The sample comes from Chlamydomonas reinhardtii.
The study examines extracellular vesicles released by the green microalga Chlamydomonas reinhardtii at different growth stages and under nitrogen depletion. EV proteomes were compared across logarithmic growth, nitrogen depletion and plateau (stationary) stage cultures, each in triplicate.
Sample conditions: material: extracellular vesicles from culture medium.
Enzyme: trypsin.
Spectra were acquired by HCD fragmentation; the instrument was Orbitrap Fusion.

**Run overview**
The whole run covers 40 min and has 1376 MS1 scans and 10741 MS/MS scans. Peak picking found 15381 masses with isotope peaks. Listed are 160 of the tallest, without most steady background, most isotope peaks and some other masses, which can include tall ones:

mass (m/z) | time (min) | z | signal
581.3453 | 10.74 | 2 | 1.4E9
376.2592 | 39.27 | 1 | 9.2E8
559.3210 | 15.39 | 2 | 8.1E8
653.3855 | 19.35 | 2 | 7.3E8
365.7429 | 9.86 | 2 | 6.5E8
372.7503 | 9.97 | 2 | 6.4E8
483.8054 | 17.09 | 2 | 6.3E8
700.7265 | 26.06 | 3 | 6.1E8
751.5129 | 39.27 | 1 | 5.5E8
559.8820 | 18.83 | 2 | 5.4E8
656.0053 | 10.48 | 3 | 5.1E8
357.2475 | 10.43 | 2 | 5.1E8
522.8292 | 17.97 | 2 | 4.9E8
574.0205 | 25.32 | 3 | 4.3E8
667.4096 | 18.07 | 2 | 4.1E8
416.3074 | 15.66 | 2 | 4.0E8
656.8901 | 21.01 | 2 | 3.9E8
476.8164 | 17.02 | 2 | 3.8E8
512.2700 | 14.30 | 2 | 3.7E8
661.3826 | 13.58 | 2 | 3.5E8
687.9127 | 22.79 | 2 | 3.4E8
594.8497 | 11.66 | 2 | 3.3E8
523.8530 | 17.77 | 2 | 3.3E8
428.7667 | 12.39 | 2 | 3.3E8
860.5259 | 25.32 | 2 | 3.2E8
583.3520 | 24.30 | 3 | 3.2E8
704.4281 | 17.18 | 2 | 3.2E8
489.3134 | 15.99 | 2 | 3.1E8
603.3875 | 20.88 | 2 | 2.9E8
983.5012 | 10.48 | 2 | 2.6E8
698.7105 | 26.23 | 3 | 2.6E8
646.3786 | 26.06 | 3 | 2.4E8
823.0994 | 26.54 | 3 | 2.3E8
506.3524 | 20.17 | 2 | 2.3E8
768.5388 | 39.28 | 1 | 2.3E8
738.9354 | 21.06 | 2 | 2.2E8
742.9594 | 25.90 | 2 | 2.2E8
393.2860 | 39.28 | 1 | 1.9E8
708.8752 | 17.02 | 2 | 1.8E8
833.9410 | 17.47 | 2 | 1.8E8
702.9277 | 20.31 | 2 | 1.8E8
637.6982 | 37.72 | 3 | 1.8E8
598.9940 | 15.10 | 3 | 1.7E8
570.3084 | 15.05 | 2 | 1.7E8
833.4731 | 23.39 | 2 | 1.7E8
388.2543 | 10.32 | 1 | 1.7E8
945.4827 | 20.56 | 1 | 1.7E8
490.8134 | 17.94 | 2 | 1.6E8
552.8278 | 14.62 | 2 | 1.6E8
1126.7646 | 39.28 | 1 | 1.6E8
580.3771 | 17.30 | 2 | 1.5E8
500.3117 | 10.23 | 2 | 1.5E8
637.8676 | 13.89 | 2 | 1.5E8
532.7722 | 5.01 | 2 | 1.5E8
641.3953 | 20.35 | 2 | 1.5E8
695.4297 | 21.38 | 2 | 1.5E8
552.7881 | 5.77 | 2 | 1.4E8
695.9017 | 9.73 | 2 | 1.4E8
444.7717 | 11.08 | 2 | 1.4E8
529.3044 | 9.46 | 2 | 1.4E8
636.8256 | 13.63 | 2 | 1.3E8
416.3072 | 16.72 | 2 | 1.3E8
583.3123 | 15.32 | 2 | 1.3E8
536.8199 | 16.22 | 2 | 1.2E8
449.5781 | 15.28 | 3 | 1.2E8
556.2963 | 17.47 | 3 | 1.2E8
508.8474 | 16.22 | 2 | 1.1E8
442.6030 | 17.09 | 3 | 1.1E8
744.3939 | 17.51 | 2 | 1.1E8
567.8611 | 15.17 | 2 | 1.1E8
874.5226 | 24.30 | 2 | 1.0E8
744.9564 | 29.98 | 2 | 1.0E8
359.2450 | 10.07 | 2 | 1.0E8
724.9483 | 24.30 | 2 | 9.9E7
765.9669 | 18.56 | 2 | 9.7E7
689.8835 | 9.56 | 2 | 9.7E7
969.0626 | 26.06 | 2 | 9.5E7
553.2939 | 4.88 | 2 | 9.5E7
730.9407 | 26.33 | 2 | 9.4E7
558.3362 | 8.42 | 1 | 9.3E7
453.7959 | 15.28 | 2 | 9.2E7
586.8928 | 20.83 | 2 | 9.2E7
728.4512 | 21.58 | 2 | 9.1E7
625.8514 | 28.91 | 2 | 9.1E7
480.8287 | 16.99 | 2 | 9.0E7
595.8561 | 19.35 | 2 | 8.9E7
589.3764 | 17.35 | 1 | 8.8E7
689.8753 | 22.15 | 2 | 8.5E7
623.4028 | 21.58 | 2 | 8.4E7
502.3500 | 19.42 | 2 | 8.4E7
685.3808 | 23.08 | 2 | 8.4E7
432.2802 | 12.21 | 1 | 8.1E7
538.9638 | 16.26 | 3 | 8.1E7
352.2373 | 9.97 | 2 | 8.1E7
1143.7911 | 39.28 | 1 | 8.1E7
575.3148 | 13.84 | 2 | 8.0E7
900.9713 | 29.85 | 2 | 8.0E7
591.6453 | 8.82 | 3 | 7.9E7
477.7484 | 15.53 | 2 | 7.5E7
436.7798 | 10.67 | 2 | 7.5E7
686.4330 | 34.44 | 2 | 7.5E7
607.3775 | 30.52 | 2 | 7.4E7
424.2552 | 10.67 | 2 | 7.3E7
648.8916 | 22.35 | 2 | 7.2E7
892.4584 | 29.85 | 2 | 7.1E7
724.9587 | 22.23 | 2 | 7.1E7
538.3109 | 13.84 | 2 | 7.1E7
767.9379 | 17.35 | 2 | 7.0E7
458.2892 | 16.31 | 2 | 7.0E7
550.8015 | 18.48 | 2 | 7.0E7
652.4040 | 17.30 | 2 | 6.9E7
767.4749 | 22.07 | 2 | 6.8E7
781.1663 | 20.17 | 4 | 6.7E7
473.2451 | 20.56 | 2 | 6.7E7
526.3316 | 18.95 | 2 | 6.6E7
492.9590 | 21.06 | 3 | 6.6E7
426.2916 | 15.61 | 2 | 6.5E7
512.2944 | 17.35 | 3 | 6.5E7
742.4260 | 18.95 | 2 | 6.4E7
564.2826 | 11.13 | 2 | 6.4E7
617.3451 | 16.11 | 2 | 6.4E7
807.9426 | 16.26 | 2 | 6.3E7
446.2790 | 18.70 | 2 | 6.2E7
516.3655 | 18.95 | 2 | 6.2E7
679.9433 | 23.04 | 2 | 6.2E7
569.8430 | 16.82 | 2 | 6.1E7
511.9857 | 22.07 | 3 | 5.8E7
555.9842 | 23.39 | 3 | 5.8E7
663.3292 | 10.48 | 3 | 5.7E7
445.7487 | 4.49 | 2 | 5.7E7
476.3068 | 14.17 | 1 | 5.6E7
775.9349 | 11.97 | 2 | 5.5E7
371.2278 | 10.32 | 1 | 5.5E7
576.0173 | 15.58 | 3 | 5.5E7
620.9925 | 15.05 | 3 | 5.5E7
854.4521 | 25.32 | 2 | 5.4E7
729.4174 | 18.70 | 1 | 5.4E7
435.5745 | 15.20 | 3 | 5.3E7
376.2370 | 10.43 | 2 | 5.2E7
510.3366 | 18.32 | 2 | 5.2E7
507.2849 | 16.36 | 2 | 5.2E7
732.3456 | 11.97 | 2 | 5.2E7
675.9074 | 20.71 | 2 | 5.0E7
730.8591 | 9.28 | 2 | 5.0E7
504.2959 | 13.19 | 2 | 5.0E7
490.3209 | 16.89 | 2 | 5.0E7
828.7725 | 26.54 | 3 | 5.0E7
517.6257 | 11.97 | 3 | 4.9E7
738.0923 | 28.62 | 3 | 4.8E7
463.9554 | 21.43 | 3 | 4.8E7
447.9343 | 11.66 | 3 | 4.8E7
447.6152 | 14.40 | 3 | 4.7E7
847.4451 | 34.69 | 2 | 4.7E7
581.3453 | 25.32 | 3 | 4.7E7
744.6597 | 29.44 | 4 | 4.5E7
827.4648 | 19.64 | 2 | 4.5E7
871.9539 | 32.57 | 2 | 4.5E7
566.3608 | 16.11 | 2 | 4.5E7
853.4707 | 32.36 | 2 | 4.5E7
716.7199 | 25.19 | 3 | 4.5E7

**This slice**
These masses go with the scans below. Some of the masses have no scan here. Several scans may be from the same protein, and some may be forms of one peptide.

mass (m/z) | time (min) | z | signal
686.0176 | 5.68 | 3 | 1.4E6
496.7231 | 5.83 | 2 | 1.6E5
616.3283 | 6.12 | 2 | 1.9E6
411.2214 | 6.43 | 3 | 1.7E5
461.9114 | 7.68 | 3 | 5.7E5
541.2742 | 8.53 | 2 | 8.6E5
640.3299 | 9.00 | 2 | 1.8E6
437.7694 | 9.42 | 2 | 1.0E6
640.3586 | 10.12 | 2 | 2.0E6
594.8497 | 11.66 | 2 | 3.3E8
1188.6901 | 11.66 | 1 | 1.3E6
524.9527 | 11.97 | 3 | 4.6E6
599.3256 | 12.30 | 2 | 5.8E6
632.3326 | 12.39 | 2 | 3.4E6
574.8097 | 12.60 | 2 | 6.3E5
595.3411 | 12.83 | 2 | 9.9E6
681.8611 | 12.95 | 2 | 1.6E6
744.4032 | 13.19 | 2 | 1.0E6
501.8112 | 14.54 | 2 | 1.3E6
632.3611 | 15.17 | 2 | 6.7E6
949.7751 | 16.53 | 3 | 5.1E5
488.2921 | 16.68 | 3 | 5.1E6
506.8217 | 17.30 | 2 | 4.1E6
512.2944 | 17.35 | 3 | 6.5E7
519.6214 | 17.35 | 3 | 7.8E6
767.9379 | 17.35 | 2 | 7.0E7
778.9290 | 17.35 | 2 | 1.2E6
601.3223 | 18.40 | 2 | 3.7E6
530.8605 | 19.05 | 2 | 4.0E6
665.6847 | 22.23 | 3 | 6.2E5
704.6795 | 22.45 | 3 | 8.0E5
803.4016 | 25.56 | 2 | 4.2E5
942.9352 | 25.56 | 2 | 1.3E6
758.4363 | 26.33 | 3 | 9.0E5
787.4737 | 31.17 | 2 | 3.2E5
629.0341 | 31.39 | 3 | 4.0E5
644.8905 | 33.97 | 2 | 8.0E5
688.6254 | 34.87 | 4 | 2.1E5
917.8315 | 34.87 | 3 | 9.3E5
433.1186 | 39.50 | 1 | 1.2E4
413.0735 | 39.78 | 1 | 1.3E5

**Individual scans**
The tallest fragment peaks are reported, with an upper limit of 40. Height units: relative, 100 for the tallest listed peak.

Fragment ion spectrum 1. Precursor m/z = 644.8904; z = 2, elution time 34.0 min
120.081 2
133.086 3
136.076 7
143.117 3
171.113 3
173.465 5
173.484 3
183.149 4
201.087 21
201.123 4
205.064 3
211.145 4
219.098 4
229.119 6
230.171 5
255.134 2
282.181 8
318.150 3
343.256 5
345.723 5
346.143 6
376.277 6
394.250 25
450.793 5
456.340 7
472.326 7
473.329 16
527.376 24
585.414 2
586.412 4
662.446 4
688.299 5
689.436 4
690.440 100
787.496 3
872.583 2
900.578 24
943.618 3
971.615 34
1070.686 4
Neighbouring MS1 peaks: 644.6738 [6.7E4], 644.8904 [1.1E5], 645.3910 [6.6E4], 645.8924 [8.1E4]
Potential peptides:
  (tmt)-LIAYPIAVEA (confidence 99%)
Peak labels:
- Y immonium, 136.08
- int AV-CO, 143.12
- int AV, 171.11
- int PI-CO, 183.15
- y2-H2O, 201.09
- int VE-CO, 201.12
- int PI, 211.15
- y2, 219.10
- int VE, 229.12
- cleaved tag, 230.17
- int PIA, 282.18
- b1, 343.26
- b2, 456.34
- b3, 527.38
- a4, 662.45
- b4, 690.44
- b5, 787.50
- a6, 872.58
- b6, 900.58
- a7, 943.62
- b7, 971.62
- b8, 1070.69

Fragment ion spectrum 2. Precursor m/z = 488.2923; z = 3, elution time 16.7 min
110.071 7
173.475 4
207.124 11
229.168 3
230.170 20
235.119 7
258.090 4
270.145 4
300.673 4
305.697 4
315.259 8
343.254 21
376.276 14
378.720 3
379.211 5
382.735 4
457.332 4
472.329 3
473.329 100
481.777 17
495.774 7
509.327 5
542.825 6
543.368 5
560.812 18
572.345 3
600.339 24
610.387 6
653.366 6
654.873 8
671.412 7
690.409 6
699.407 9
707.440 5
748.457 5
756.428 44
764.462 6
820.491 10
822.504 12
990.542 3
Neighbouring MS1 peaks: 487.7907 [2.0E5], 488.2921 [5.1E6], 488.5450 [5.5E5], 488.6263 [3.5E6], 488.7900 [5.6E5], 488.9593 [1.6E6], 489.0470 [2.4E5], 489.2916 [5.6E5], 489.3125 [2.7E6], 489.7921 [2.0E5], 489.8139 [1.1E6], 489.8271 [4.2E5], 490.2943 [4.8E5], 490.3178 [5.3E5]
Potential peptides:
  (tmt)-IPC(cam)VGPHPK(tmt) (confidence 99%)
Peak labels:
- H immonium, 110.07
- int PH-CO, 207.12
- cleaved tag, 230.17
- int PH, 235.12
- int PC(cam), 258.09
- y3++, 305.70
- a1, 315.26
- b1, 343.25
- y1, 376.28
- y5++, 382.74
- y2, 473.33
- b7++, 495.77
- y8++, 560.81
- a3, 572.35
- b3, 600.34
- y3, 610.39
- a4, 671.41
- y4-NH3, 690.41
- b4, 699.41
- y4, 707.44
- b5, 756.43
- y5, 764.46
- b7, 990.54

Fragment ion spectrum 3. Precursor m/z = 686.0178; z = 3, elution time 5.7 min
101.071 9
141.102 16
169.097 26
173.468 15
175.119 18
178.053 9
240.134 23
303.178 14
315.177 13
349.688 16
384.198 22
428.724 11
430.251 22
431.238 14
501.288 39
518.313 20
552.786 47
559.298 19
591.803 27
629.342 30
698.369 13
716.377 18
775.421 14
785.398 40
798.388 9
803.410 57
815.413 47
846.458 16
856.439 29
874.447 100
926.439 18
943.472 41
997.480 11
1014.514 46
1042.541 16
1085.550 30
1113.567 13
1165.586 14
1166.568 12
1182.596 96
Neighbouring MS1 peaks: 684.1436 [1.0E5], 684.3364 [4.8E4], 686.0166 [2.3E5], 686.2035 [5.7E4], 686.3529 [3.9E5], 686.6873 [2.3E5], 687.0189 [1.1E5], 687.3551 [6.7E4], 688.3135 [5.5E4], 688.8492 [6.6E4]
Potential peptides:
  (tmt)-AEAQSSAPAAQQQQQQR (confidence 99%)
Peak labels:
- Q immonium, 101.07
- int AP-CO, 141.10
- int AP, 169.10
- y1, 175.12
- int APA, 240.13
- y2, 303.18
- b2, 430.25
- y3, 431.24
- b3, 501.29
- y4, 559.30
- y10++, 591.80
- b4, 629.34
- b5-H2O, 698.37
- b5, 716.38
- a6, 775.42
- b6-H2O, 785.40
- y6-NH3, 798.39
- b6, 803.41
- y6, 815.41
- a7, 846.46
- b7-H2O, 856.44
- b7, 874.45
- y7-NH3, 926.44
- y7, 943.47
- y8-NH3, 997.48
- y8, 1014.51
- b9, 1042.54
- y9, 1085.55
- b10, 1113.57
- y10-NH3, 1165.59
- y10, 1182.60

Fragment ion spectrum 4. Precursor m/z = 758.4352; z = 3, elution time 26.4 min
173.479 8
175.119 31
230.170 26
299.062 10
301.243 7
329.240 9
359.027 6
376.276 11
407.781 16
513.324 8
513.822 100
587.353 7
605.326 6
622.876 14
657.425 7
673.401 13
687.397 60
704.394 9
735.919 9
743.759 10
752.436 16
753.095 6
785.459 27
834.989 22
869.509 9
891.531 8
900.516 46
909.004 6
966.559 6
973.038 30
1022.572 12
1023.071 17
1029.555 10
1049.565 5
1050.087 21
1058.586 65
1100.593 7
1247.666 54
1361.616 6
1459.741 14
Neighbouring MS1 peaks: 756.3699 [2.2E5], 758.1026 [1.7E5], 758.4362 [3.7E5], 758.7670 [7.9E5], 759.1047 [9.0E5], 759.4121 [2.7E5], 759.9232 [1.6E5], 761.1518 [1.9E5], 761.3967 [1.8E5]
Potential peptides:
  (tmt)-VGAK(tmt)PDFAEPVVLTTDR (confidence 99%)
Peak labels:
- y1, 175.12
- cleaved tag, 230.17
- a1, 301.24
- b1, 329.24
- b4++, 407.78
- b6++, 513.82
- b7++, 587.35
- y5, 605.33
- b8++, 622.88
- b9++, 687.40
- y6, 704.39
- b10++, 735.92
- precursor-H2O+++, 752.44
- b11++, 785.46
- b12++, 834.99
- b13++, 891.53
- y8, 900.52
- y14++, 909.00
- y16++, 973.04
- y9, 1029.56
- b16++, 1050.09
- y10, 1100.59
- y11, 1247.67
- y13, 1459.74

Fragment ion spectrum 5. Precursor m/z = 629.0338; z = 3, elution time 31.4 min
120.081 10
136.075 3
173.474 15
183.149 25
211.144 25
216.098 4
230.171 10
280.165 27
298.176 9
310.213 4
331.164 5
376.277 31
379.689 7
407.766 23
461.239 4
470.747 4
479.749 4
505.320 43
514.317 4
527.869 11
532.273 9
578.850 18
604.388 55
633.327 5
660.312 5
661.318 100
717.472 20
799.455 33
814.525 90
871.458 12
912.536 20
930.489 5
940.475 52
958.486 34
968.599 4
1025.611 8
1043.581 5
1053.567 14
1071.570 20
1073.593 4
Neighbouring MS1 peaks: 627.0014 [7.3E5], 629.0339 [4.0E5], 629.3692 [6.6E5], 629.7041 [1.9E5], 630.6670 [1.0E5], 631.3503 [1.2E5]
Potential peptides:
  (tmt)-AC(cam)AEPLSLPLVEK(tmt) (confidence 99%)
Peak labels:
- int PL-CO, 183.15
- int PL, 211.14
- cleaved tag, 230.17
- int PLS-H2O, 280.17
- int PLS, 298.18
- int PLV, 310.21
- y1, 376.28
- y5++, 407.77
- b2, 461.24
- y2, 505.32
- b3, 532.27
- y3, 604.39
- a4, 633.33
- b4, 661.32
- y4, 717.47
- y5, 814.53
- b6, 871.46
- a7, 930.49
- b7-H2O, 940.48
- b7, 958.49
- a8, 1043.58
- b8-H2O, 1053.57
- b8, 1071.57

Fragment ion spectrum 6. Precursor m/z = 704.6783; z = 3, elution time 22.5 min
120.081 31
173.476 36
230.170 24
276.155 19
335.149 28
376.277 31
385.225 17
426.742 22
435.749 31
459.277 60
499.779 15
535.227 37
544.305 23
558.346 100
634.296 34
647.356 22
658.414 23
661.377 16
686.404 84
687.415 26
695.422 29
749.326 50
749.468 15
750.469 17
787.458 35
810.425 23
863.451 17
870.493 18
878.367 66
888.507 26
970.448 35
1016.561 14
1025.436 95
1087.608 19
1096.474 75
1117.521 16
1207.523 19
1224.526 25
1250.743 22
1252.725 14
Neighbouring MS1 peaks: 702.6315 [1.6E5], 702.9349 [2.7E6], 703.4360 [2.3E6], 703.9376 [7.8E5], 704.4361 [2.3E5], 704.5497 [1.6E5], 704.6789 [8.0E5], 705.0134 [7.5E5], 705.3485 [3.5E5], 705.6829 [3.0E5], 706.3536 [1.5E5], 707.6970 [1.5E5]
Potential peptides:
  (tmt)-TGAVQTTQAFEDVAEC(cam)R (confidence 99%)
Peak labels:
- F immonium, 120.08
- cleaved tag, 230.17
- y2, 335.15
- b3, 459.28
- y4, 535.23
- b4, 558.35
- y5, 634.30
- b5, 686.40
- y6, 749.33
- b6, 787.46
- b7-H2O, 870.49
- y7, 878.37
- b7, 888.51
- b8, 1016.56
- y8, 1025.44
- y9, 1096.47
- y10, 1224.53

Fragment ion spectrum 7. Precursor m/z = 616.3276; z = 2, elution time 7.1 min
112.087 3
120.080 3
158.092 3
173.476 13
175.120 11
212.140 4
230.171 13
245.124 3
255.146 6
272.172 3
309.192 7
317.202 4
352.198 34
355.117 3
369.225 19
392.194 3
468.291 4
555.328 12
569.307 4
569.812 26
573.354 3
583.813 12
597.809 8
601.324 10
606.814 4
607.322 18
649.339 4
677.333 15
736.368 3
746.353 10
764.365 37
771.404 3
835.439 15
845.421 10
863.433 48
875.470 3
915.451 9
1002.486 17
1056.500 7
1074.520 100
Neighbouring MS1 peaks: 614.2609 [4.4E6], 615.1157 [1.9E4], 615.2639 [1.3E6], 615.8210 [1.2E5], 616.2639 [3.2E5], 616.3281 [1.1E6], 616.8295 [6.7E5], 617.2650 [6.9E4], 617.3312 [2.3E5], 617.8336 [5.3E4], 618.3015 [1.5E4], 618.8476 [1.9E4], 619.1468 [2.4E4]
Potential peptides:
  (tmt)-SGSSESVPPR (confidence 99%)
Peak labels:
- R-NH3 immonium, 112.09
- y1-NH3, 158.09
- y1, 175.12
- cleaved tag, 230.17
- y2-NH3, 255.15
- y2, 272.17
- b1, 317.20
- y3-NH3, 352.20
- y3, 369.23
- y4, 468.29
- y5, 555.33
- precursor-H2O++, 607.32
- a5, 649.34
- b5, 677.33
- a6, 736.37
- b6-H2O, 746.35
- b6, 764.37
- y7, 771.40
- a7, 835.44
- b7-H2O, 845.42
- b7, 863.43
- y9, 915.45

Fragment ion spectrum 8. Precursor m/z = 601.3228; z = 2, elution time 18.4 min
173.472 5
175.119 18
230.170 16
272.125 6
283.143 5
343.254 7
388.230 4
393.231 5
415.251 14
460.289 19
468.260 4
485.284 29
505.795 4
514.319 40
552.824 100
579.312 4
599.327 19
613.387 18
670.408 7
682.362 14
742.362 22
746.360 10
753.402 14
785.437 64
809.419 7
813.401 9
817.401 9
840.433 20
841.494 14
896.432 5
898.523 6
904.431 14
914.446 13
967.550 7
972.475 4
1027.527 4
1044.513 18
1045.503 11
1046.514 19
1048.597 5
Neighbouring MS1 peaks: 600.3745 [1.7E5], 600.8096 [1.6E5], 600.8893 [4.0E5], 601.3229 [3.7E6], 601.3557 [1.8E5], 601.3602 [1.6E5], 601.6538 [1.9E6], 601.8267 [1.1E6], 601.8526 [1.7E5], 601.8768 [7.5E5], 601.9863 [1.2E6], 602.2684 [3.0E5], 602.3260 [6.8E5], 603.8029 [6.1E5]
Potential peptides:
  (tmt)-YFSDATIR (confidence 98%)
Peak labels:
- y1, 175.12
- cleaved tag, 230.17
- b1, 393.23
- y4, 460.29
- b4, 742.36
- y7, 809.42
- b5, 813.40
- b6-H2O, 896.43
- b6, 914.45
- b7, 1027.53

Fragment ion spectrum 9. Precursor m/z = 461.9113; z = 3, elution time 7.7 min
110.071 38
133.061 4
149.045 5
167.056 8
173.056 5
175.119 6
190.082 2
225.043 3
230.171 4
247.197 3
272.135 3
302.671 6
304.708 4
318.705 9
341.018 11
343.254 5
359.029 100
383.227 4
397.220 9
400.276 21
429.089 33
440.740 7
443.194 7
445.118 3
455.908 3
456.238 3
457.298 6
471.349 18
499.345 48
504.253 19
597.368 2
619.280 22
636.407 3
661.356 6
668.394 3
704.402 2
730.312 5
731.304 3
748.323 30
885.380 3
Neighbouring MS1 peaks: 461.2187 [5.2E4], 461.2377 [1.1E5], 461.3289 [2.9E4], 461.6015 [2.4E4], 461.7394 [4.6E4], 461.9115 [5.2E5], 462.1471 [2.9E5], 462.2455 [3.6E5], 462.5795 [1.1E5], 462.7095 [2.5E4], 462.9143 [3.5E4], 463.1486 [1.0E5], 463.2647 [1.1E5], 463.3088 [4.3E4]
Potential peptides:
  (tmt)-LGVHEDSQNR (confidence 99%)
Peak labels:
- H immonium, 110.07
- y1, 175.12
- cleaved tag, 230.17
- y2-NH3, 272.14
- b4++, 318.71
- b1, 343.25
- b5++, 383.23
- b2, 400.28
- b6++, 440.74
- y7++, 443.19
- precursor-H2O+++, 455.91
- precursor-NH3+++, 456.24
- a3, 471.35
- b3, 499.35
- y4, 504.25
- y5, 619.28
- b4, 636.41
- y6-H2O, 730.31
- y6-NH3, 731.30
- y6, 748.32
- y7, 885.38

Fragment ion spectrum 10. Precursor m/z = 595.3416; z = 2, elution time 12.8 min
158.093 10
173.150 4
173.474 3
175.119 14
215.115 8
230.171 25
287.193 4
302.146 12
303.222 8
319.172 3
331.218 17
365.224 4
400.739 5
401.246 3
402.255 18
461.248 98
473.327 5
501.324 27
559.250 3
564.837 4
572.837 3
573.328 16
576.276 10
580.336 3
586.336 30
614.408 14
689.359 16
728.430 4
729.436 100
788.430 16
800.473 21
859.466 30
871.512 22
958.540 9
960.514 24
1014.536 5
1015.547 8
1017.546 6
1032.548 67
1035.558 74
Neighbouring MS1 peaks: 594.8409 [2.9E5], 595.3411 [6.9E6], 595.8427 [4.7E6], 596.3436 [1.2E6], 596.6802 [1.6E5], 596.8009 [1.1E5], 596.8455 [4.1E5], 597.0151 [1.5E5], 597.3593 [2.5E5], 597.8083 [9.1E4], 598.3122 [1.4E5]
Potential peptides:
  (tmt)-TAVIN(deam)AASGR (confidence 99%)
Peak labels:
- y1-NH3, 158.09
- y1, 175.12
- y2-NH3, 215.12
- cleaved tag, 230.17
- y3-NH3, 302.15
- a1, 303.22
- y3, 319.17
- b1, 331.22
- b2, 402.26
- y5, 461.25
- a3, 473.33
- b3, 501.32
- y6-NH3, 559.25
- y6, 576.28
- precursor-H2O++, 586.34
- b4, 614.41
- y7, 689.36
- b5, 729.44
- y8, 788.43
- b6, 800.47
- y9, 859.47
- b7, 871.51
- b8, 958.54

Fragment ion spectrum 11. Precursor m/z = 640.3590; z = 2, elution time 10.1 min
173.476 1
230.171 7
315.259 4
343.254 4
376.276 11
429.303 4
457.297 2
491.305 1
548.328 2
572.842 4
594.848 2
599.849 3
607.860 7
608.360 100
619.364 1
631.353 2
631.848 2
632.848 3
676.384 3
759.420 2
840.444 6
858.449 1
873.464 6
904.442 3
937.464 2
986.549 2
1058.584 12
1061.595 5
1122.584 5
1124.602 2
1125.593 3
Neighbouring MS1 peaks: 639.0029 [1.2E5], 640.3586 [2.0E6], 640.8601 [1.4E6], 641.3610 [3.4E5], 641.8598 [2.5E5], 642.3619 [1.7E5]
Potential peptides:
  (tmt)-INM(ox)GAGN(deam)K(tmt) (confidence 99%)
Peak labels:
- cleaved tag, 230.17
- a1, 315.26
- b1, 343.25
- y1, 376.28
- a2, 429.30
- b2, 457.30
- y2, 491.31
- y3, 548.33
- precursor-CH4SO++, 608.36
- y4, 619.36
- precursor-H2O++, 631.35
- precursor-NH3++, 631.85
- y5, 676.38
- y6-CH4SO, 759.42
- b7-CH4SO, 840.44
- y7-CH4SO, 873.46
- b7, 904.44
- y7, 937.46

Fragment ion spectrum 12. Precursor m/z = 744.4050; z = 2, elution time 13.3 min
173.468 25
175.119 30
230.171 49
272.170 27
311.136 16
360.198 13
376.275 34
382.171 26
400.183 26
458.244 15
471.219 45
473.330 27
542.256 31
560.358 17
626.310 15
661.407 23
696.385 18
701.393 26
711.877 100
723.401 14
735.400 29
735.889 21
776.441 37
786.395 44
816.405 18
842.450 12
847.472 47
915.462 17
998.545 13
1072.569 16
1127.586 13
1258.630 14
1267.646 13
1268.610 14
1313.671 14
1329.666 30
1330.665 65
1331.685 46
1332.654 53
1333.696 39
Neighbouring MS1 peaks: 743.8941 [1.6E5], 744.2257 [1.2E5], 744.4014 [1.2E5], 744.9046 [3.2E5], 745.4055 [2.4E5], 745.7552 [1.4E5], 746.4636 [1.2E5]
Potential peptides:
  (tmt)-GEAGTGNVVEAVR (confidence 90%)
Peak labels:
- y1, 175.12
- cleaved tag, 230.17
- precursor-H2O++, 735.40
- precursor-NH3++, 735.89
- b7, 816.41
- b8, 915.46
- y11, 1072.57
- b12, 1313.67

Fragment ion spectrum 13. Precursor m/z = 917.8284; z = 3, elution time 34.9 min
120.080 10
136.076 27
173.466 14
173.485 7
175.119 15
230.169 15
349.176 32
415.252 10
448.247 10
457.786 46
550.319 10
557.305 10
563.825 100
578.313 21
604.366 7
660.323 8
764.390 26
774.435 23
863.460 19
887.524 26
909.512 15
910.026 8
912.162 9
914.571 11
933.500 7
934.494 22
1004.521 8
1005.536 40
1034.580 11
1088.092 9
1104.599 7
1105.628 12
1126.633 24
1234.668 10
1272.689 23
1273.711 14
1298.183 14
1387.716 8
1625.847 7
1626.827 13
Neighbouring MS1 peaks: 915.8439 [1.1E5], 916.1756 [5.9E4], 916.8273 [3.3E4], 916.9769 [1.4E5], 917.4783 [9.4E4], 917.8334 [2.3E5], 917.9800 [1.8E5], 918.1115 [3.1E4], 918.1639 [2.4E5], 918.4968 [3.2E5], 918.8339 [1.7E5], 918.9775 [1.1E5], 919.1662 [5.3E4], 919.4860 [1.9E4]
Potential peptides:
  (tmt)-ANYPVLFAELYDPDK(tmt)PLGDR (confidence 99%)
Peak labels:
- F immonium, 120.08
- Y immonium, 136.08
- y1, 175.12
- cleaved tag, 230.17
- b2, 415.25
- y6++, 457.79
- a3, 550.32
- y5, 557.31
- y8++, 563.83
- b3, 578.31
- b5, 774.44
- b6, 887.52
- precursor-NH3+++, 912.16
- y6, 914.57
- b7, 1034.58
- b8, 1105.63
- y8, 1126.63
- b9, 1234.67
- y10-NH3, 1387.72
- b12, 1625.85

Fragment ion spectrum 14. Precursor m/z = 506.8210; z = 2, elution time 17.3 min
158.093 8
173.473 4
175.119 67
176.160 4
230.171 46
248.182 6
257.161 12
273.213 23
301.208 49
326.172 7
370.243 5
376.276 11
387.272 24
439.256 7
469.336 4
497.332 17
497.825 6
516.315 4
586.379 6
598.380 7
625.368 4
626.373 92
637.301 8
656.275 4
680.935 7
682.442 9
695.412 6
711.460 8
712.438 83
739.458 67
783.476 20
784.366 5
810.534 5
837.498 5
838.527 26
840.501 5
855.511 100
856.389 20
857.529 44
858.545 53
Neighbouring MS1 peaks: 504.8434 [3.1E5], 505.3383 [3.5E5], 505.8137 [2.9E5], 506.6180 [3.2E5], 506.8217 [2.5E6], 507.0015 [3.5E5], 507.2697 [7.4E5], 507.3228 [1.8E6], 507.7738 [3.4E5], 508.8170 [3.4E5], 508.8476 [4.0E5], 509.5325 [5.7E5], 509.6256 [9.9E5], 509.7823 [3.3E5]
Potential peptides:
  (tmt)-APVELVR (confidence 98%)
Peak labels:
- y1-NH3, 158.09
- y1, 175.12
- cleaved tag, 230.17
- y2-NH3, 257.16
- a1, 273.21
- b1, 301.21
- int PVE, 326.17
- y3-NH3, 370.24
- y3, 387.27
- int PVEL, 439.26
- a3, 469.34
- b3, 497.33
- y4, 516.32
- a4, 598.38
- b4, 626.37
- y6-NH3, 695.41
- a5, 711.46
- y6, 712.44
- b5, 739.46
- a6, 810.53
- b6, 838.53

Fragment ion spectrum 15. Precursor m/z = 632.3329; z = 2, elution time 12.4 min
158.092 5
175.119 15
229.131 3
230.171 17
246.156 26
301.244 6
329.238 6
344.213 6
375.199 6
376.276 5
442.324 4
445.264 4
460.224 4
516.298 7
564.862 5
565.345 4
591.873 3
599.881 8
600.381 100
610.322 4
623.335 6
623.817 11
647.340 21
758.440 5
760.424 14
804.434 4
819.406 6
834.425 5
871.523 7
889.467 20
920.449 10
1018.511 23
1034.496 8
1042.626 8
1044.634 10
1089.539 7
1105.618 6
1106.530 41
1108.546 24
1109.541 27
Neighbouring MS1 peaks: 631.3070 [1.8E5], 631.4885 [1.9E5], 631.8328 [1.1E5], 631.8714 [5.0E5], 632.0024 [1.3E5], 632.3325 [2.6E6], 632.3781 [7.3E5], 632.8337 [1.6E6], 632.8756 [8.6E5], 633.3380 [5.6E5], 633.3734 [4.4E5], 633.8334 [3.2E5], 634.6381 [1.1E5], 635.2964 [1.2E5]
Potential peptides:
  (tmt)-NTAMIEEAR (confidence 99%)
Peak labels:
- y1-NH3, 158.09
- y1, 175.12
- y2-NH3, 229.13
- cleaved tag, 230.17
- y2, 246.16
- b1, 344.21
- y3, 375.20
- b2, 445.26
- b3, 516.30
- precursor-NH3++, 623.82
- b4, 647.34
- b5, 760.42
- y7, 819.41
- b6, 889.47
- y8, 920.45
- b7, 1018.51
- b8, 1089.54

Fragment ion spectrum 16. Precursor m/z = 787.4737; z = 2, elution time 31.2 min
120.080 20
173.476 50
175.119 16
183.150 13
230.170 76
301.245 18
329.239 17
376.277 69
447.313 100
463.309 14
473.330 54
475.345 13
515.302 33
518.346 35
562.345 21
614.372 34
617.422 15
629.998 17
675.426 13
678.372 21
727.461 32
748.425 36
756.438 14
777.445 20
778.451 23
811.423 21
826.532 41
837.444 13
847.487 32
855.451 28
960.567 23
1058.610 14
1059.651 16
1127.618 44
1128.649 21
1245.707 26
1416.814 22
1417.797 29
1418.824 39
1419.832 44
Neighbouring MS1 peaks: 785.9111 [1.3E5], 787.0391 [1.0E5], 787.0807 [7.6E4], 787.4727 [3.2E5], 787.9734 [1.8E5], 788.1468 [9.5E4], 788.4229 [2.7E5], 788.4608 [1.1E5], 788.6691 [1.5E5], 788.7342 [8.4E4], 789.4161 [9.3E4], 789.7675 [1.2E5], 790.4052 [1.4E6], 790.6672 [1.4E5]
Potential peptides:
  (tmt)-VGEVLVWDAK(tmt) (confidence 99%)
Peak labels:
- cleaved tag, 230.17
- a1, 301.25
- b1, 329.24
- y1, 376.28
- y2, 447.31
- b3, 515.30
- y3, 562.35
- b4, 614.37
- b5, 727.46
- y4, 748.43
- precursor-H2O++, 778.45
- b6, 826.53
- y5, 847.49
- y6, 960.57
- y7, 1059.65
- b8, 1127.62
- y9, 1245.71

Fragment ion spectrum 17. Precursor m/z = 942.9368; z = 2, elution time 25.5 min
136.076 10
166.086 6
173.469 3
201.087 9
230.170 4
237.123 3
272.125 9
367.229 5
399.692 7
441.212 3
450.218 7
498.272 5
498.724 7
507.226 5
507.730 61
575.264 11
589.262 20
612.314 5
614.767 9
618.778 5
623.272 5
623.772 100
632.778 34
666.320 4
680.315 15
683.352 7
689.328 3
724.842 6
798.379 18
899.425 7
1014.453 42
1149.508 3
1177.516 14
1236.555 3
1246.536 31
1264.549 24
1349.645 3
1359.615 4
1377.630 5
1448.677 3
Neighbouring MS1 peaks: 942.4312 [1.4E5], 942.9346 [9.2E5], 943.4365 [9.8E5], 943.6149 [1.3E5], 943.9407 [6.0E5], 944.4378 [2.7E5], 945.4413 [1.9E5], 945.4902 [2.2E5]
Potential peptides:
  (tmt)-HMNADTDYSIAEAAF (confidence 99%)
Peak labels:
- Y immonium, 136.08
- y1, 166.09
- int AE, 201.09
- cleaved tag, 230.17
- y2, 237.12
- int AEA, 272.13
- b1, 367.23
- b2, 498.27
- b7-H2O++, 498.72
- b7++, 507.73
- b8++, 589.26
- b3, 612.31
- b9-H2O++, 623.77
- b9++, 632.78
- b4-NH3, 666.32
- b10-H2O++, 680.32
- b4, 683.35
- b11++, 724.84
- b5, 798.38
- b6, 899.43
- b7, 1014.45
- b8, 1177.52
- a9, 1236.56
- b9-H2O, 1246.54
- b9, 1264.55
- a10, 1349.65
- b10-H2O, 1359.62
- b10, 1377.63
- b11, 1448.68

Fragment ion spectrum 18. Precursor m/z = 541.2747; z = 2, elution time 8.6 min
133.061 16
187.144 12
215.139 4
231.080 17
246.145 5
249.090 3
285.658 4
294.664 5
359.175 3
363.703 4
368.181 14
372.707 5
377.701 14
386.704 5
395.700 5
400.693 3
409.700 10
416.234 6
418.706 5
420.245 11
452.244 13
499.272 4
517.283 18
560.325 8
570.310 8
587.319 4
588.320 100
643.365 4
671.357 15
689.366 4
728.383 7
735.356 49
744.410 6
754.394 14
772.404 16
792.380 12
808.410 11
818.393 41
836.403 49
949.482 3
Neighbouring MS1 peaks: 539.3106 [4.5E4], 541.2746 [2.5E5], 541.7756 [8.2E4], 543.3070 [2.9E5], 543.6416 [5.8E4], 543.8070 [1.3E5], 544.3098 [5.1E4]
Potential peptides:
  (tmt)-GETAM(ox)TIN (confidence 99%)
Peak labels:
- y1, 133.06
- int TI-CO, 187.14
- int TI, 215.14
- int M(ox)T-H2O, 231.08
- y2, 246.15
- int M(ox)T, 249.09
- b2, 416.23
- b3-H2O, 499.27
- b3, 517.28
- a4, 560.33
- b4-H2O, 570.31
- b4, 588.32
- b5-CH4SO, 671.36
- b5, 735.36
- b6-CH4SO, 772.40
- a6, 808.41
- b6-H2O, 818.39
- b6, 836.40
- b7, 949.48

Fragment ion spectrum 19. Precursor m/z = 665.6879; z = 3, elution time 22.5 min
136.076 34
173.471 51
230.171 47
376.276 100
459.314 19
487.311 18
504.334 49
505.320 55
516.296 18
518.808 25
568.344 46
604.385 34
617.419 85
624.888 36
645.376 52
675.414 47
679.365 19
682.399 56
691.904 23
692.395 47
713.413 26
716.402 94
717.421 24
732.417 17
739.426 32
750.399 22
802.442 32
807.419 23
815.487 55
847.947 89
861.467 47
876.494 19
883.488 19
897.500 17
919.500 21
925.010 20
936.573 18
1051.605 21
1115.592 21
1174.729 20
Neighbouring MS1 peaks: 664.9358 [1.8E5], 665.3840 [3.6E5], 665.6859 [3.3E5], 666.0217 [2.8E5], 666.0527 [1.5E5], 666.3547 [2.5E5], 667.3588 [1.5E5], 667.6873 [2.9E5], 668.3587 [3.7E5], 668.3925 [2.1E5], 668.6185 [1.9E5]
Potential peptides:
  (tmt)-GLFGAGESQDEAVEK(tmt) (confidence 99%)
Peak labels:
- cleaved tag, 230.17
- y1, 376.28
- y2-H2O, 487.31
- y2, 505.32
- y3, 604.39
- b5, 675.41
- b6, 732.42
- b7, 861.47
- y6, 919.50

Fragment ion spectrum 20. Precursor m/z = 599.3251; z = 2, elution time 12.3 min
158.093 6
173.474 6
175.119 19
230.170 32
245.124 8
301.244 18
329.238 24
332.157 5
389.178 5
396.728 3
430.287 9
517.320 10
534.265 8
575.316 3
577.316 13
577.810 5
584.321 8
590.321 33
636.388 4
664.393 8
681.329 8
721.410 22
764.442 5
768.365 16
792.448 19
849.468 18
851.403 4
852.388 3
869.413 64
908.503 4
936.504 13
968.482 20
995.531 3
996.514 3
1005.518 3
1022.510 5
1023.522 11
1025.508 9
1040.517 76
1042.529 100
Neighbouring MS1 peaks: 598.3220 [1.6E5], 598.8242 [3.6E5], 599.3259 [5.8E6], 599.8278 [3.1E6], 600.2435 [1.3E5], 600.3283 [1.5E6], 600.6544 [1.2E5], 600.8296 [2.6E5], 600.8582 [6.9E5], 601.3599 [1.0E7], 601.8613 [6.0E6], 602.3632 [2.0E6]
Potential peptides:
  (tmt)-VTSFGAGSSR (confidence 99%)
Peak labels:
- y1-NH3, 158.09
- y1, 175.12
- cleaved tag, 230.17
- y2-NH3, 245.12
- a1, 301.24
- b1, 329.24
- y3-NH3, 332.16
- y4-NH3, 389.18
- b2, 430.29
- b3, 517.32
- y6, 534.27
- precursor-H2O++, 590.32
- b4, 664.39
- y7, 681.33
- b5, 721.41
- y8, 768.37
- b6, 792.45
- b7, 849.47
- y9-H2O, 851.40
- y9-NH3, 852.39
- y9, 869.41
- a8, 908.50
- b8, 936.50
- b9-H2O, 1005.52

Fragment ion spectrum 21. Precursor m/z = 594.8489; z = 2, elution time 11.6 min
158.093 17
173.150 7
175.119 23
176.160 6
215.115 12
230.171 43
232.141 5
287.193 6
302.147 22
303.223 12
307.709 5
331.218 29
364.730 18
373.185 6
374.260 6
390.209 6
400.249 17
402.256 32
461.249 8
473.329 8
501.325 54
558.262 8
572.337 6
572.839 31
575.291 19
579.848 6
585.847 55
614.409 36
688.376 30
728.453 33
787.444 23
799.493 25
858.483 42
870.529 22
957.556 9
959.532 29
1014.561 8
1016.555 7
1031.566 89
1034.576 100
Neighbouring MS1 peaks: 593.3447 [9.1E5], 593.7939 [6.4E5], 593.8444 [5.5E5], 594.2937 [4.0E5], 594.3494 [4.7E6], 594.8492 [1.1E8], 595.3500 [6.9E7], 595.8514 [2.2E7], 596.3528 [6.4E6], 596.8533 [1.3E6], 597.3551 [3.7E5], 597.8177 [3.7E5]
Compared with scan 10, this peptide measures about 0.99 Da lighter. Recurring here: that scan's b1, b2, b3, b4, y1 and y5. Shifted by that mass: scan 10's b5 to 728.45, b6 to 799.49, b7 to 870.53, b8 to 957.56, y6 to 575.29.
Potential peptides:
  (tmt)-TAVINAASGR (confidence 99%)
Peak labels:
- y1-NH3, 158.09
- y1, 175.12
- y2-NH3, 215.12
- cleaved tag, 230.17
- y2, 232.14
- y3-NH3, 302.15
- a1, 303.22
- b1, 331.22
- y4-NH3, 373.19
- a2, 374.26
- y4, 390.21
- b2, 402.26
- y5, 461.25
- a3, 473.33
- b3, 501.33
- y6-NH3, 558.26
- y6, 575.29
- precursor-H2O++, 585.85
- b4, 614.41
- y7, 688.38
- b5, 728.45
- y8, 787.44
- b6, 799.49
- y9, 858.48
- b7, 870.53
- b8, 957.56

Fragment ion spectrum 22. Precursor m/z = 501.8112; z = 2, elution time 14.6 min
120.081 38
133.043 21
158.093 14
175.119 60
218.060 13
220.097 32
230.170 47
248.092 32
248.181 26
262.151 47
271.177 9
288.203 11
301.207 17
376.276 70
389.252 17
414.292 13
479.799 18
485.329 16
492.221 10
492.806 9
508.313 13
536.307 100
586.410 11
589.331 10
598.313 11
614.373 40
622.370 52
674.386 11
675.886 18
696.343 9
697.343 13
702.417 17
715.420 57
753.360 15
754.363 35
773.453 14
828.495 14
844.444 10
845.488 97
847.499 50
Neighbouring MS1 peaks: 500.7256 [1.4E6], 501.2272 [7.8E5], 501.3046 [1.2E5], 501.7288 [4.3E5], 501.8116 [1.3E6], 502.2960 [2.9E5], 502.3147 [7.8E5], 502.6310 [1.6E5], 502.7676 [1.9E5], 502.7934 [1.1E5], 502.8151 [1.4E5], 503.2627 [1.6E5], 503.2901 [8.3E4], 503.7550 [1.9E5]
Potential peptides:
  (tmt)-AIAETLR (confidence 99%)
Peak labels:
- y1-NH3, 158.09
- y1, 175.12
- cleaved tag, 230.17
- y2-NH3, 271.18
- y2, 288.20
- b1, 301.21
- y3, 389.25
- b2, 414.29
- b3, 485.33
- precursor-H2O++, 492.81
- y5, 589.33
- b4, 614.37
- y6, 702.42
- b5, 715.42

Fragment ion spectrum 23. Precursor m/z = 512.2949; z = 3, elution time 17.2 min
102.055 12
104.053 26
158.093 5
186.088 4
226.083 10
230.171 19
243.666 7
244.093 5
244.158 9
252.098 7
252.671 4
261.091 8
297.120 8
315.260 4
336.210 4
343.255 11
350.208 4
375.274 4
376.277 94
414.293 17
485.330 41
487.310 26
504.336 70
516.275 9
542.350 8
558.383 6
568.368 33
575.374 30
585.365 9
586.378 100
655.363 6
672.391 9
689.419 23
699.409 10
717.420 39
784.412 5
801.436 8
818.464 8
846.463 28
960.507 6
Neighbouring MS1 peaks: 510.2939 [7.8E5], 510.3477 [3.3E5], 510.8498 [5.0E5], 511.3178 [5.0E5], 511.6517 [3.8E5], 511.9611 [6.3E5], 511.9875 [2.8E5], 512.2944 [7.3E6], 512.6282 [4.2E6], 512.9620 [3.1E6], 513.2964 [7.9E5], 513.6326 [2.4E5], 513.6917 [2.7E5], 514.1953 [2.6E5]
Potential peptides:
  (tmt)-IAATMENAQK(tmt) (confidence 99%)
Peak labels:
- E immonium, 102.06
- M immonium, 104.05
- int NA-CO, 158.09
- int NA, 186.09
- int EN-H2O, 226.08
- cleaved tag, 230.17
- int EN, 244.09
- y2-NH3++, 244.16
- y2++, 252.67
- int ME, 261.09
- a1, 315.26
- b1, 343.26
- y1, 376.28
- b2, 414.29
- b3, 485.33
- y2-NH3, 487.31
- y2, 504.34
- a4, 558.38
- b4-H2O, 568.37
- y3, 575.37
- b4, 586.38
- y4-NH3, 672.39
- y4, 689.42
- b5-H2O, 699.41
- b5, 717.42
- y5-NH3, 801.44
- y5, 818.46
- b6, 846.46
- b7, 960.51

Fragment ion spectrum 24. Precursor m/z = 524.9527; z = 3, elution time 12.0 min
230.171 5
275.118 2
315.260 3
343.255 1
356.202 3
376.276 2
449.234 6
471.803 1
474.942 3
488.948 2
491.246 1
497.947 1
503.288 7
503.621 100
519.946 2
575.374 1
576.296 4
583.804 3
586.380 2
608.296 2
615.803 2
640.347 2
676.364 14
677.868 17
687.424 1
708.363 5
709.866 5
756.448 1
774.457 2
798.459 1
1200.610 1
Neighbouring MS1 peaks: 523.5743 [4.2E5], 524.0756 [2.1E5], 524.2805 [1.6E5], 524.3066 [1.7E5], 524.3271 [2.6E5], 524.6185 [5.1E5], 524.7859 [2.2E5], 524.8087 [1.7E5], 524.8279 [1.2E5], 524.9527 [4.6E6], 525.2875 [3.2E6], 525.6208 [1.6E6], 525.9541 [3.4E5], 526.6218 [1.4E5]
Potential peptides:
  (tmt)-IAATM(ox)ENAQK(tmt) + a sodium ion in place of a proton (+21.982 Da) (site open) (confidence 40%)
  something unlisted (confidence 60%)
Peak labels:
- cleaved tag, 230.17
- a1, 315.26
- b1, 343.26
- y1, 376.28
- precursor-CH4SO+++, 503.62
- y3, 575.37
- y9-CH4SO++, 583.80
- b4, 586.38
- y9++, 615.80

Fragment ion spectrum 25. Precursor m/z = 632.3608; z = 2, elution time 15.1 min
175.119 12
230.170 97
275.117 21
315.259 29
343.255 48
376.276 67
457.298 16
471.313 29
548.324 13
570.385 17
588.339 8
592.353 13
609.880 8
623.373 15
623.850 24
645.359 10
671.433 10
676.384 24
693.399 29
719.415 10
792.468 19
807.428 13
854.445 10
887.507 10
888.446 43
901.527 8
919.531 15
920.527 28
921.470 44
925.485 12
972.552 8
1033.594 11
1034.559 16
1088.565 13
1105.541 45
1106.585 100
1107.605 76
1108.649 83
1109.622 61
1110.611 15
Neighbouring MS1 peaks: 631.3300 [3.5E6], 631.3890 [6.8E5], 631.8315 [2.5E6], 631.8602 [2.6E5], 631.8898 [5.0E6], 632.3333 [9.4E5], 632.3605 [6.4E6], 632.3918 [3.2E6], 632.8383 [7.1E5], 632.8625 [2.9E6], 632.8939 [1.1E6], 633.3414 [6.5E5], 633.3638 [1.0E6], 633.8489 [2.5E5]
Relative to scan 11, the neutral mass is about 16.00 Da lighter. Recurring here: scan 11's b1, b2, y1, y3 and y5. Moved by the same mass: scan 11's b7 to 888.45, y7 to 921.47.
Potential peptides:
  (tmt)-INMGAGN(deam)K(tmt) (confidence 99%)
Peak labels:
- cleaved tag, 230.17
- a1, 315.26
- b1, 343.26
- y1, 376.28
- b2, 457.30
- y3, 548.32
- b3, 588.34
- precursor-NH3++, 623.85
- b4, 645.36
- y5, 676.38
- y6, 807.43
- b7, 888.45
- y7, 921.47

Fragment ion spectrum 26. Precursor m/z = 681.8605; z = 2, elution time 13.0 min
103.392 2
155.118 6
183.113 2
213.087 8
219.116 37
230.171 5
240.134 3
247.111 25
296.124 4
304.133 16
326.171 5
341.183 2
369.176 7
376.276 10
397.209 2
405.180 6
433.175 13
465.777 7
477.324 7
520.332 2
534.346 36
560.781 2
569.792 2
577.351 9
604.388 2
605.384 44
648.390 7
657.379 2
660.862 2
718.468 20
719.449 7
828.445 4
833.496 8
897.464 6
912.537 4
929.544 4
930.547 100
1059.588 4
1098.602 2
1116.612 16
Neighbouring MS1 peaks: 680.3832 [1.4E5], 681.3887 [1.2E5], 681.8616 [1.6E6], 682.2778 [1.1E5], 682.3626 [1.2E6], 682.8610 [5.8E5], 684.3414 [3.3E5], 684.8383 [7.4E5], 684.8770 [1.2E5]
Potential peptides:
  M(ox)VGEPDIAGTK(tmt) (confidence 99%)
Peak labels:
- b2-CH4SO, 183.11
- int PD, 213.09
- a2, 219.12
- cleaved tag, 230.17
- b3-CH4SO, 240.13
- b2, 247.11
- b3, 304.13
- int PDI, 326.17
- b4-CH4SO, 369.18
- y1, 376.28
- int PDIA, 397.21
- a4, 405.18
- b4, 433.18
- y7++, 465.78
- y2, 477.32
- y3, 534.35
- y4, 605.38
- y5, 718.47
- y6, 833.50
- y7-H2O, 912.54
- y7, 930.55
- y8, 1059.59
- y9-H2O, 1098.60
- y9, 1116.61

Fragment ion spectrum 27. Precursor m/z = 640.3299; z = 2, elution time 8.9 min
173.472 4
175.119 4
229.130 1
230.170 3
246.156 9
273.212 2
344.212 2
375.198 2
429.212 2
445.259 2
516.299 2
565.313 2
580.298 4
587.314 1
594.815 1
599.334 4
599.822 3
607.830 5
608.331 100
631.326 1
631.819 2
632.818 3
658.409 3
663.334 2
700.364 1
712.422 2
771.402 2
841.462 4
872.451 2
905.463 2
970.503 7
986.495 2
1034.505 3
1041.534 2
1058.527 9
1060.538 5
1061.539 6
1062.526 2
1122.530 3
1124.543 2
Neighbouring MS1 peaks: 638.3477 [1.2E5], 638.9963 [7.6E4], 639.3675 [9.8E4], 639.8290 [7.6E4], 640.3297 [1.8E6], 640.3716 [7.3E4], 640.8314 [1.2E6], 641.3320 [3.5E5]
Relative to scan 15, this peptide measures about 15.99 Da heavier. Recurring here: scan 15's b1, b2, b3, y1, y2 and y3. Shifted by that mass: that scan's b4 to 663.33, b6 to 905.46, b7 to 1034.51.
Potential peptides:
  (tmt)-NTAM(ox)IEEAR (confidence 90%)
Peak labels:
- y1, 175.12
- y2-NH3, 229.13
- cleaved tag, 230.17
- y2, 246.16
- b1, 344.21
- y3, 375.20
- b2, 445.26
- b3, 516.30
- b4-CH4SO, 599.33
- precursor-CH4SO++, 608.33
- precursor-H2O++, 631.33
- precursor-NH3++, 631.82
- b4, 663.33
- y6-CH4SO, 700.36
- b5-CH4SO, 712.42
- y7-CH4SO, 771.40
- b6-CH4SO, 841.46
- y8-CH4SO, 872.45
- b6, 905.46
- b7-CH4SO, 970.50
- b7, 1034.51

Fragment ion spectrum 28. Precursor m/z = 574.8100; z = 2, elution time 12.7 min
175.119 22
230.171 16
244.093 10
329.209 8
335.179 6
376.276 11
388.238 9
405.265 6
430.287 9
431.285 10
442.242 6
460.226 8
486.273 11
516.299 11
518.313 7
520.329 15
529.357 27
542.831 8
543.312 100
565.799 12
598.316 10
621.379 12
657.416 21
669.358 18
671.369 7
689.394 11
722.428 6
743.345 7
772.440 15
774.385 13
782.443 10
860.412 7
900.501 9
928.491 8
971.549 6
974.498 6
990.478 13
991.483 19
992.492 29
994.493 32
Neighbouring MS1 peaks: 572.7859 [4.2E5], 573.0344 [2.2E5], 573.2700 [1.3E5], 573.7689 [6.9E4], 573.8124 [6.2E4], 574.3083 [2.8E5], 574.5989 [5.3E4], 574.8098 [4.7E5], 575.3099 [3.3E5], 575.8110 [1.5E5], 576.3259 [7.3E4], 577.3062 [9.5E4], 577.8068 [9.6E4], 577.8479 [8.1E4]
Potential peptides:
  (tmt)-DDLSNLSR (confidence 40%)
  something unlisted (confidence 60%)
Peak labels:
- y1, 175.12
- cleaved tag, 230.17
- b2, 460.23
- precursor-H2O++, 565.80
- y6, 689.39
- b5, 774.39
- b7, 974.50

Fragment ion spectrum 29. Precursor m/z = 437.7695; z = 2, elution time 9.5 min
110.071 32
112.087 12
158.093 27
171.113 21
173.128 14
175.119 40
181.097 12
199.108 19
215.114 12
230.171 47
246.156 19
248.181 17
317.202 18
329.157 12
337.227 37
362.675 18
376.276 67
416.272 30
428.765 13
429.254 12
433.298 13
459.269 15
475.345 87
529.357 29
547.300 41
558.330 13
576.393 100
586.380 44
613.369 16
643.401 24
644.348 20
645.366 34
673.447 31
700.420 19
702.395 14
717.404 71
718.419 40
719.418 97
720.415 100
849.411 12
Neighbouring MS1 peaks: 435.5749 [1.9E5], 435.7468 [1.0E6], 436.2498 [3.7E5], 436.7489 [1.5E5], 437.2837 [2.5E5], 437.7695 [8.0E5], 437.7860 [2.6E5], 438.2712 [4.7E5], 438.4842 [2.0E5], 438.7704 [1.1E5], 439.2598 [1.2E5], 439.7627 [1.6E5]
Potential peptides:
  (tmt)-SVLGGGR (confidence 99%)
Peak labels:
- R-NH3 immonium, 112.09
- y1-NH3, 158.09
- y1, 175.12
- y2-NH3, 215.11
- cleaved tag, 230.17
- b1, 317.20
- y4-NH3, 329.16
- b2, 416.27
- precursor-H2O++, 428.77
- precursor-NH3++, 429.25
- y5, 459.27
- b3, 529.36
- y6, 558.33
- b4, 586.38
- b5, 643.40
- b6, 700.42

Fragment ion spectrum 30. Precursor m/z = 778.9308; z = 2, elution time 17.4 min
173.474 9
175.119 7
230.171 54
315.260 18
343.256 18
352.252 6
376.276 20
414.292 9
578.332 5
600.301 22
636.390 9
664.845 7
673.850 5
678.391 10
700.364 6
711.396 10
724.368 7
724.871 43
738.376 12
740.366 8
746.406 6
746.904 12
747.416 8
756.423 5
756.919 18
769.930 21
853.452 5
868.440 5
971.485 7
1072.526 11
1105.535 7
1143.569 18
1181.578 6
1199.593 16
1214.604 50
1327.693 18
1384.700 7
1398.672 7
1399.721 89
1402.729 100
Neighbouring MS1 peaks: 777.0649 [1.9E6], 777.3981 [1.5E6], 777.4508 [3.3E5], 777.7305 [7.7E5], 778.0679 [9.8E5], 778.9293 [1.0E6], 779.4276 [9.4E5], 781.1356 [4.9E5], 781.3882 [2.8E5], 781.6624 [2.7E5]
Relative to scan 23, this peptide measures about 21.98 Da heavier. The peaks in common include scan 23's b1, b2 and y1. Moved by the same mass: scan 23's b6 to 868.44.
Potential peptides:
  (tmt)-IAATMENAQK(tmt) with a sodium ion in place of a proton (+21.982 Da); the site is not settled (confidence 90%)
Peak labels:
- cleaved tag, 230.17
- a1, 315.26
- b1, 343.26
- y1, 376.28
- b2, 414.29
- precursor-H2O++, 769.93
- b6, 868.44
- y6, 971.49
- y7, 1072.53
- y8, 1143.57
- b9, 1181.58
- y9, 1214.60

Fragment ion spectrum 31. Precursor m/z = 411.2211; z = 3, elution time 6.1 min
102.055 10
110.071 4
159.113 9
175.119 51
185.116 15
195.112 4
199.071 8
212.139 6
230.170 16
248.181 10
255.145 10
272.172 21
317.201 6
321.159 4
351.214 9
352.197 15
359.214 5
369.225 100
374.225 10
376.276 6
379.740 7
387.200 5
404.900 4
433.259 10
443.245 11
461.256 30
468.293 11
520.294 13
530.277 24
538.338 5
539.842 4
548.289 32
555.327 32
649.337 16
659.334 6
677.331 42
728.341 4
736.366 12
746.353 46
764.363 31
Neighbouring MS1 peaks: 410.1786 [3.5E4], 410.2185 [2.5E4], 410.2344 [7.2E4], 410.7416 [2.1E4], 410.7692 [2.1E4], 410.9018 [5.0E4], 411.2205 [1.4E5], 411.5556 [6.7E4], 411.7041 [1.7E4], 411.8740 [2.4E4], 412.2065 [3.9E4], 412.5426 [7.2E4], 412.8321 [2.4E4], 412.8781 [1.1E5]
Same neutral mass as scan 7, in a different charge state. The peaks in common include that scan's b1, b5, b6, y1, y2, y3, y4 and y5.
Potential peptides:
  (tmt)-SGSSESVPPR (confidence 99%)
Peak labels:
- E immonium, 102.06
- y1, 175.12
- y3++, 185.12
- int PP, 195.11
- cleaved tag, 230.17
- y2-NH3, 255.15
- y2, 272.17
- b1, 317.20
- y3-H2O, 351.21
- y3-NH3, 352.20
- y3, 369.23
- b2, 374.23
- a3, 433.26
- b3-H2O, 443.25
- b3, 461.26
- y4, 468.29
- a4, 520.29
- b4-H2O, 530.28
- b4, 548.29
- y5, 555.33
- a5, 649.34
- b5, 677.33
- a6, 736.37
- b6-H2O, 746.35
- b6, 764.36

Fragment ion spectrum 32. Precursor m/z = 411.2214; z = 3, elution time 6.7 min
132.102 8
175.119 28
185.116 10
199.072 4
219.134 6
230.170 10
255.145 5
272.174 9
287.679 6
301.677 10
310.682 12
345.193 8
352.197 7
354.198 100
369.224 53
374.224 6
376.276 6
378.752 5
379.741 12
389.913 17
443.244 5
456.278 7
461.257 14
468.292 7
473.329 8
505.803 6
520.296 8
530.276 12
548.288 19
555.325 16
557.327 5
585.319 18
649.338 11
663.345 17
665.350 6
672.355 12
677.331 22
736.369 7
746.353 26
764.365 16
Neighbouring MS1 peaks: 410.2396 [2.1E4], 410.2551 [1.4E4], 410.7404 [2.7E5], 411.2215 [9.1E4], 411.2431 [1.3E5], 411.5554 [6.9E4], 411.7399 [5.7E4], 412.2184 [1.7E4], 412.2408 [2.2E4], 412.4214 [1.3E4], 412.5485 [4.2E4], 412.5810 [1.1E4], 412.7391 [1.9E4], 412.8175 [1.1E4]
Same precursor as scan 31. Shared peaks include that scan's b5, b6, y1, y2, y3, y3++, y4 and y5.
Potential peptides:
  (tmt)-SGSSESVPPR (confidence 99%)
Peak labels:
- y1, 175.12
- y3++, 185.12
- cleaved tag, 230.17
- y2-NH3, 255.15
- y2, 272.17
- y3-NH3, 352.20
- y3, 369.22
- b2, 374.22
- b3-H2O, 443.24
- b3, 461.26
- y4, 468.29
- a4, 520.30
- b4-H2O, 530.28
- b4, 548.29
- y5, 555.33
- a5, 649.34
- b5, 677.33
- a6, 736.37
- b6-H2O, 746.35
- b6, 764.37

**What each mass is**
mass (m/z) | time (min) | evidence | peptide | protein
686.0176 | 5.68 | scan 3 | (tmt)-AEAQSSAPAAQQQQQQR | Uncharacterized protein (A0A2K3CPB5)
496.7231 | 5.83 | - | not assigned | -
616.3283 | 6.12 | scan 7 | (tmt)-SGSSESVPPR | Pherophorin domain-containing protein (A0A2K3DGV5)
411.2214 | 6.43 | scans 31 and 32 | (tmt)-SGSSESVPPR | Pherophorin domain-containing protein (A0A2K3DGV5)
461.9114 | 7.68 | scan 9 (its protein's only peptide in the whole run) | (tmt)-LGVHEDSQNR | Histidine kinase/HSP90-like ATPase domain-containing protein (A8J1U1) (rests on one peptide)
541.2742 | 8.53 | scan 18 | (tmt)-GETAM(ox)TIN | malE
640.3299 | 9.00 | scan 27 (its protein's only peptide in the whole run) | (tmt)-NTAM(ox)IEEAR | BAR domain-containing protein (A8IZS7) (rests on one peptide)
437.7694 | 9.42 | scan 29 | (tmt)-SVLGGGR | Ion transport domain-containing protein (A0A2K3E314)
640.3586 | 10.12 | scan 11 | (tmt)-INM(ox)GAGN(deam)K(tmt) | GP1
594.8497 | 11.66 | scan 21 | (tmt)-TAVINAASGR | malE
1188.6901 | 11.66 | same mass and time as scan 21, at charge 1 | (tmt)-TAVINAASGR | malE
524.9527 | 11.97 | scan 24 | (tmt)-IAATM(ox)ENAQK(tmt) plus a sodium ion in place of a proton (+21.982 Da), site not determined (only a guess) | malE, if the peptide is right
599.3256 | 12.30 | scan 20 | (tmt)-VTSFGAGSSR | Uncharacterized protein (A0A2K3E1T9)
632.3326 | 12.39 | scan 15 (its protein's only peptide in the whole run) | (tmt)-NTAMIEEAR | BAR domain-containing protein (A8IZS7) (rests on one peptide)
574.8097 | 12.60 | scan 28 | (tmt)-DDLSNLSR (only a guess) | Uncharacterized protein (A0A2K3CPB5), if the peptide is right
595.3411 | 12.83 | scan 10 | (tmt)-TAVIN(deam)AASGR | malE
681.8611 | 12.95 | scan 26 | M(ox)VGEPDIAGTK(tmt) | GP1
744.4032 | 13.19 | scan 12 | (tmt)-GEAGTGNVVEAVR | pyridoxal 5'-phosphate synthase (glutamine hydrolyzing) (A0A2K3CWZ6)
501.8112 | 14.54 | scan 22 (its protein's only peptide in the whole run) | (tmt)-AIAETLR | ARID domain-containing protein (A0A2K3D2T6) (rests on one peptide)
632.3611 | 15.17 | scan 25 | (tmt)-INMGAGN(deam)K(tmt) | GP1
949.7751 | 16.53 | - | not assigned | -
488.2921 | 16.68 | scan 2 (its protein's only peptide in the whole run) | (tmt)-IPC(cam)VGPHPK(tmt) | phosphoenolpyruvate carboxykinase (ATP) (A8J0N7) (rests on one peptide)
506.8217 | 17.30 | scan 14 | (tmt)-APVELVR | pyridoxal 5'-phosphate synthase (glutamine hydrolyzing) (A0A2K3CWZ6)
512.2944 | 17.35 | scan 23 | (tmt)-IAATMENAQK(tmt) | malE
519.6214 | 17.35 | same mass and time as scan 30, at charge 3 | (tmt)-IAATMENAQK(tmt) with a sodium ion in place of a proton (+21.982 Da) (unlocalised) | malE
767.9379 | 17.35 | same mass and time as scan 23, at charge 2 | (tmt)-IAATMENAQK(tmt) | malE
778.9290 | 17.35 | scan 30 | (tmt)-IAATMENAQK(tmt) with a sodium ion in place of a proton (+21.982 Da); the site is not settled | malE
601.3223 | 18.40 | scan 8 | (tmt)-YFSDATIR | Uncharacterized protein (A0A2K3E1T9)
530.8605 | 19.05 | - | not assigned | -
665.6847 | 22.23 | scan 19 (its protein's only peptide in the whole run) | (tmt)-GLFGAGESQDEAVEK(tmt) | ARSA1 (rests on one peptide)
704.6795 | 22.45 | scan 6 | (tmt)-TGAVQTTQAFEDVAEC(cam)R | Ion transport domain-containing protein (A0A2K3E314)
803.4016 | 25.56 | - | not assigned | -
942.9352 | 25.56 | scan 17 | (tmt)-HMNADTDYSIAEAAF | malE
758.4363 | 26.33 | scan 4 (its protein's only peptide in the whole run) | (tmt)-VGAK(tmt)PDFAEPVVLTTDR | Uncharacterized protein (A0A2K3E8F6) (rests on one peptide)
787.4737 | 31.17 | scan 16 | (tmt)-VGEVLVWDAK(tmt) | Ion transport domain-containing protein (A0A2K3E314)
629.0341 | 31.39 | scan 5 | (tmt)-AC(cam)AEPLSLPLVEK(tmt) | Uncharacterized protein (A0A2K3CPB5)
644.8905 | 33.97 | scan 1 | (tmt)-LIAYPIAVEA | malE
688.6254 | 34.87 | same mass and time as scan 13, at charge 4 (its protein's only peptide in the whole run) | (tmt)-ANYPVLFAELYDPDK(tmt)PLGDR | Galactose oxidase-like Early set domain-containing protein (A0A2K3CR29) (rests on one peptide)
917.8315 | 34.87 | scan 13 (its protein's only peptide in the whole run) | (tmt)-ANYPVLFAELYDPDK(tmt)PLGDR | Galactose oxidase-like Early set domain-containing protein (A0A2K3CR29) (rests on one peptide)
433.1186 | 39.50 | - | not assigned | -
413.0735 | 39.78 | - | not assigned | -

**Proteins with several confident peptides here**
- Scans 1, 10, 17, 18, 21, 23 and 30: 5 peptides of Maltose/maltodextrin-binding periplasmic protein (malE, P0AEX9, Escherichia coli). These scans cover residues 129-138, 229-243, 246-253, 343-352 and 371-380 of its 396 residues. Scan 24 may belong here too.
- Scans 3 and 5: 2 peptides of Uncharacterized protein (CHLRE_17g707100v5, A0A2K3CPB5). These scans cover residues 50-62 and 422-438 of its 1828 residues. Scan 28 may belong here too.
- Scans 6, 16 and 29: 3 peptides of Ion transport domain-containing protein (CHLRE_02g112200v5, A0A2K3E314). These scans cover residues 342-358, 638-647 and 2377-2383 of its 2986 residues.
- Scans 8 and 20: 2 peptides of Uncharacterized protein (CHLRE_02g095125v5, A0A2K3E1T9). These scans cover residues 340-349 and 1191-1198 of its 1902 residues.
- Scans 11, 25 and 26: 2 peptides of Vegetative cell wall protein gp1 (GP1, Q9FPQ6). These scans cover residues 411-421 and 534-541 of its 555 residues.
- Scans 12 and 14: 2 peptides of pyridoxal 5'-phosphate synthase (glutamine hydrolyzing) (CHLRE_15g643550v5, A0A2K3CWZ6). These scans cover residues 153-165 and 194-200 of its 296 residues.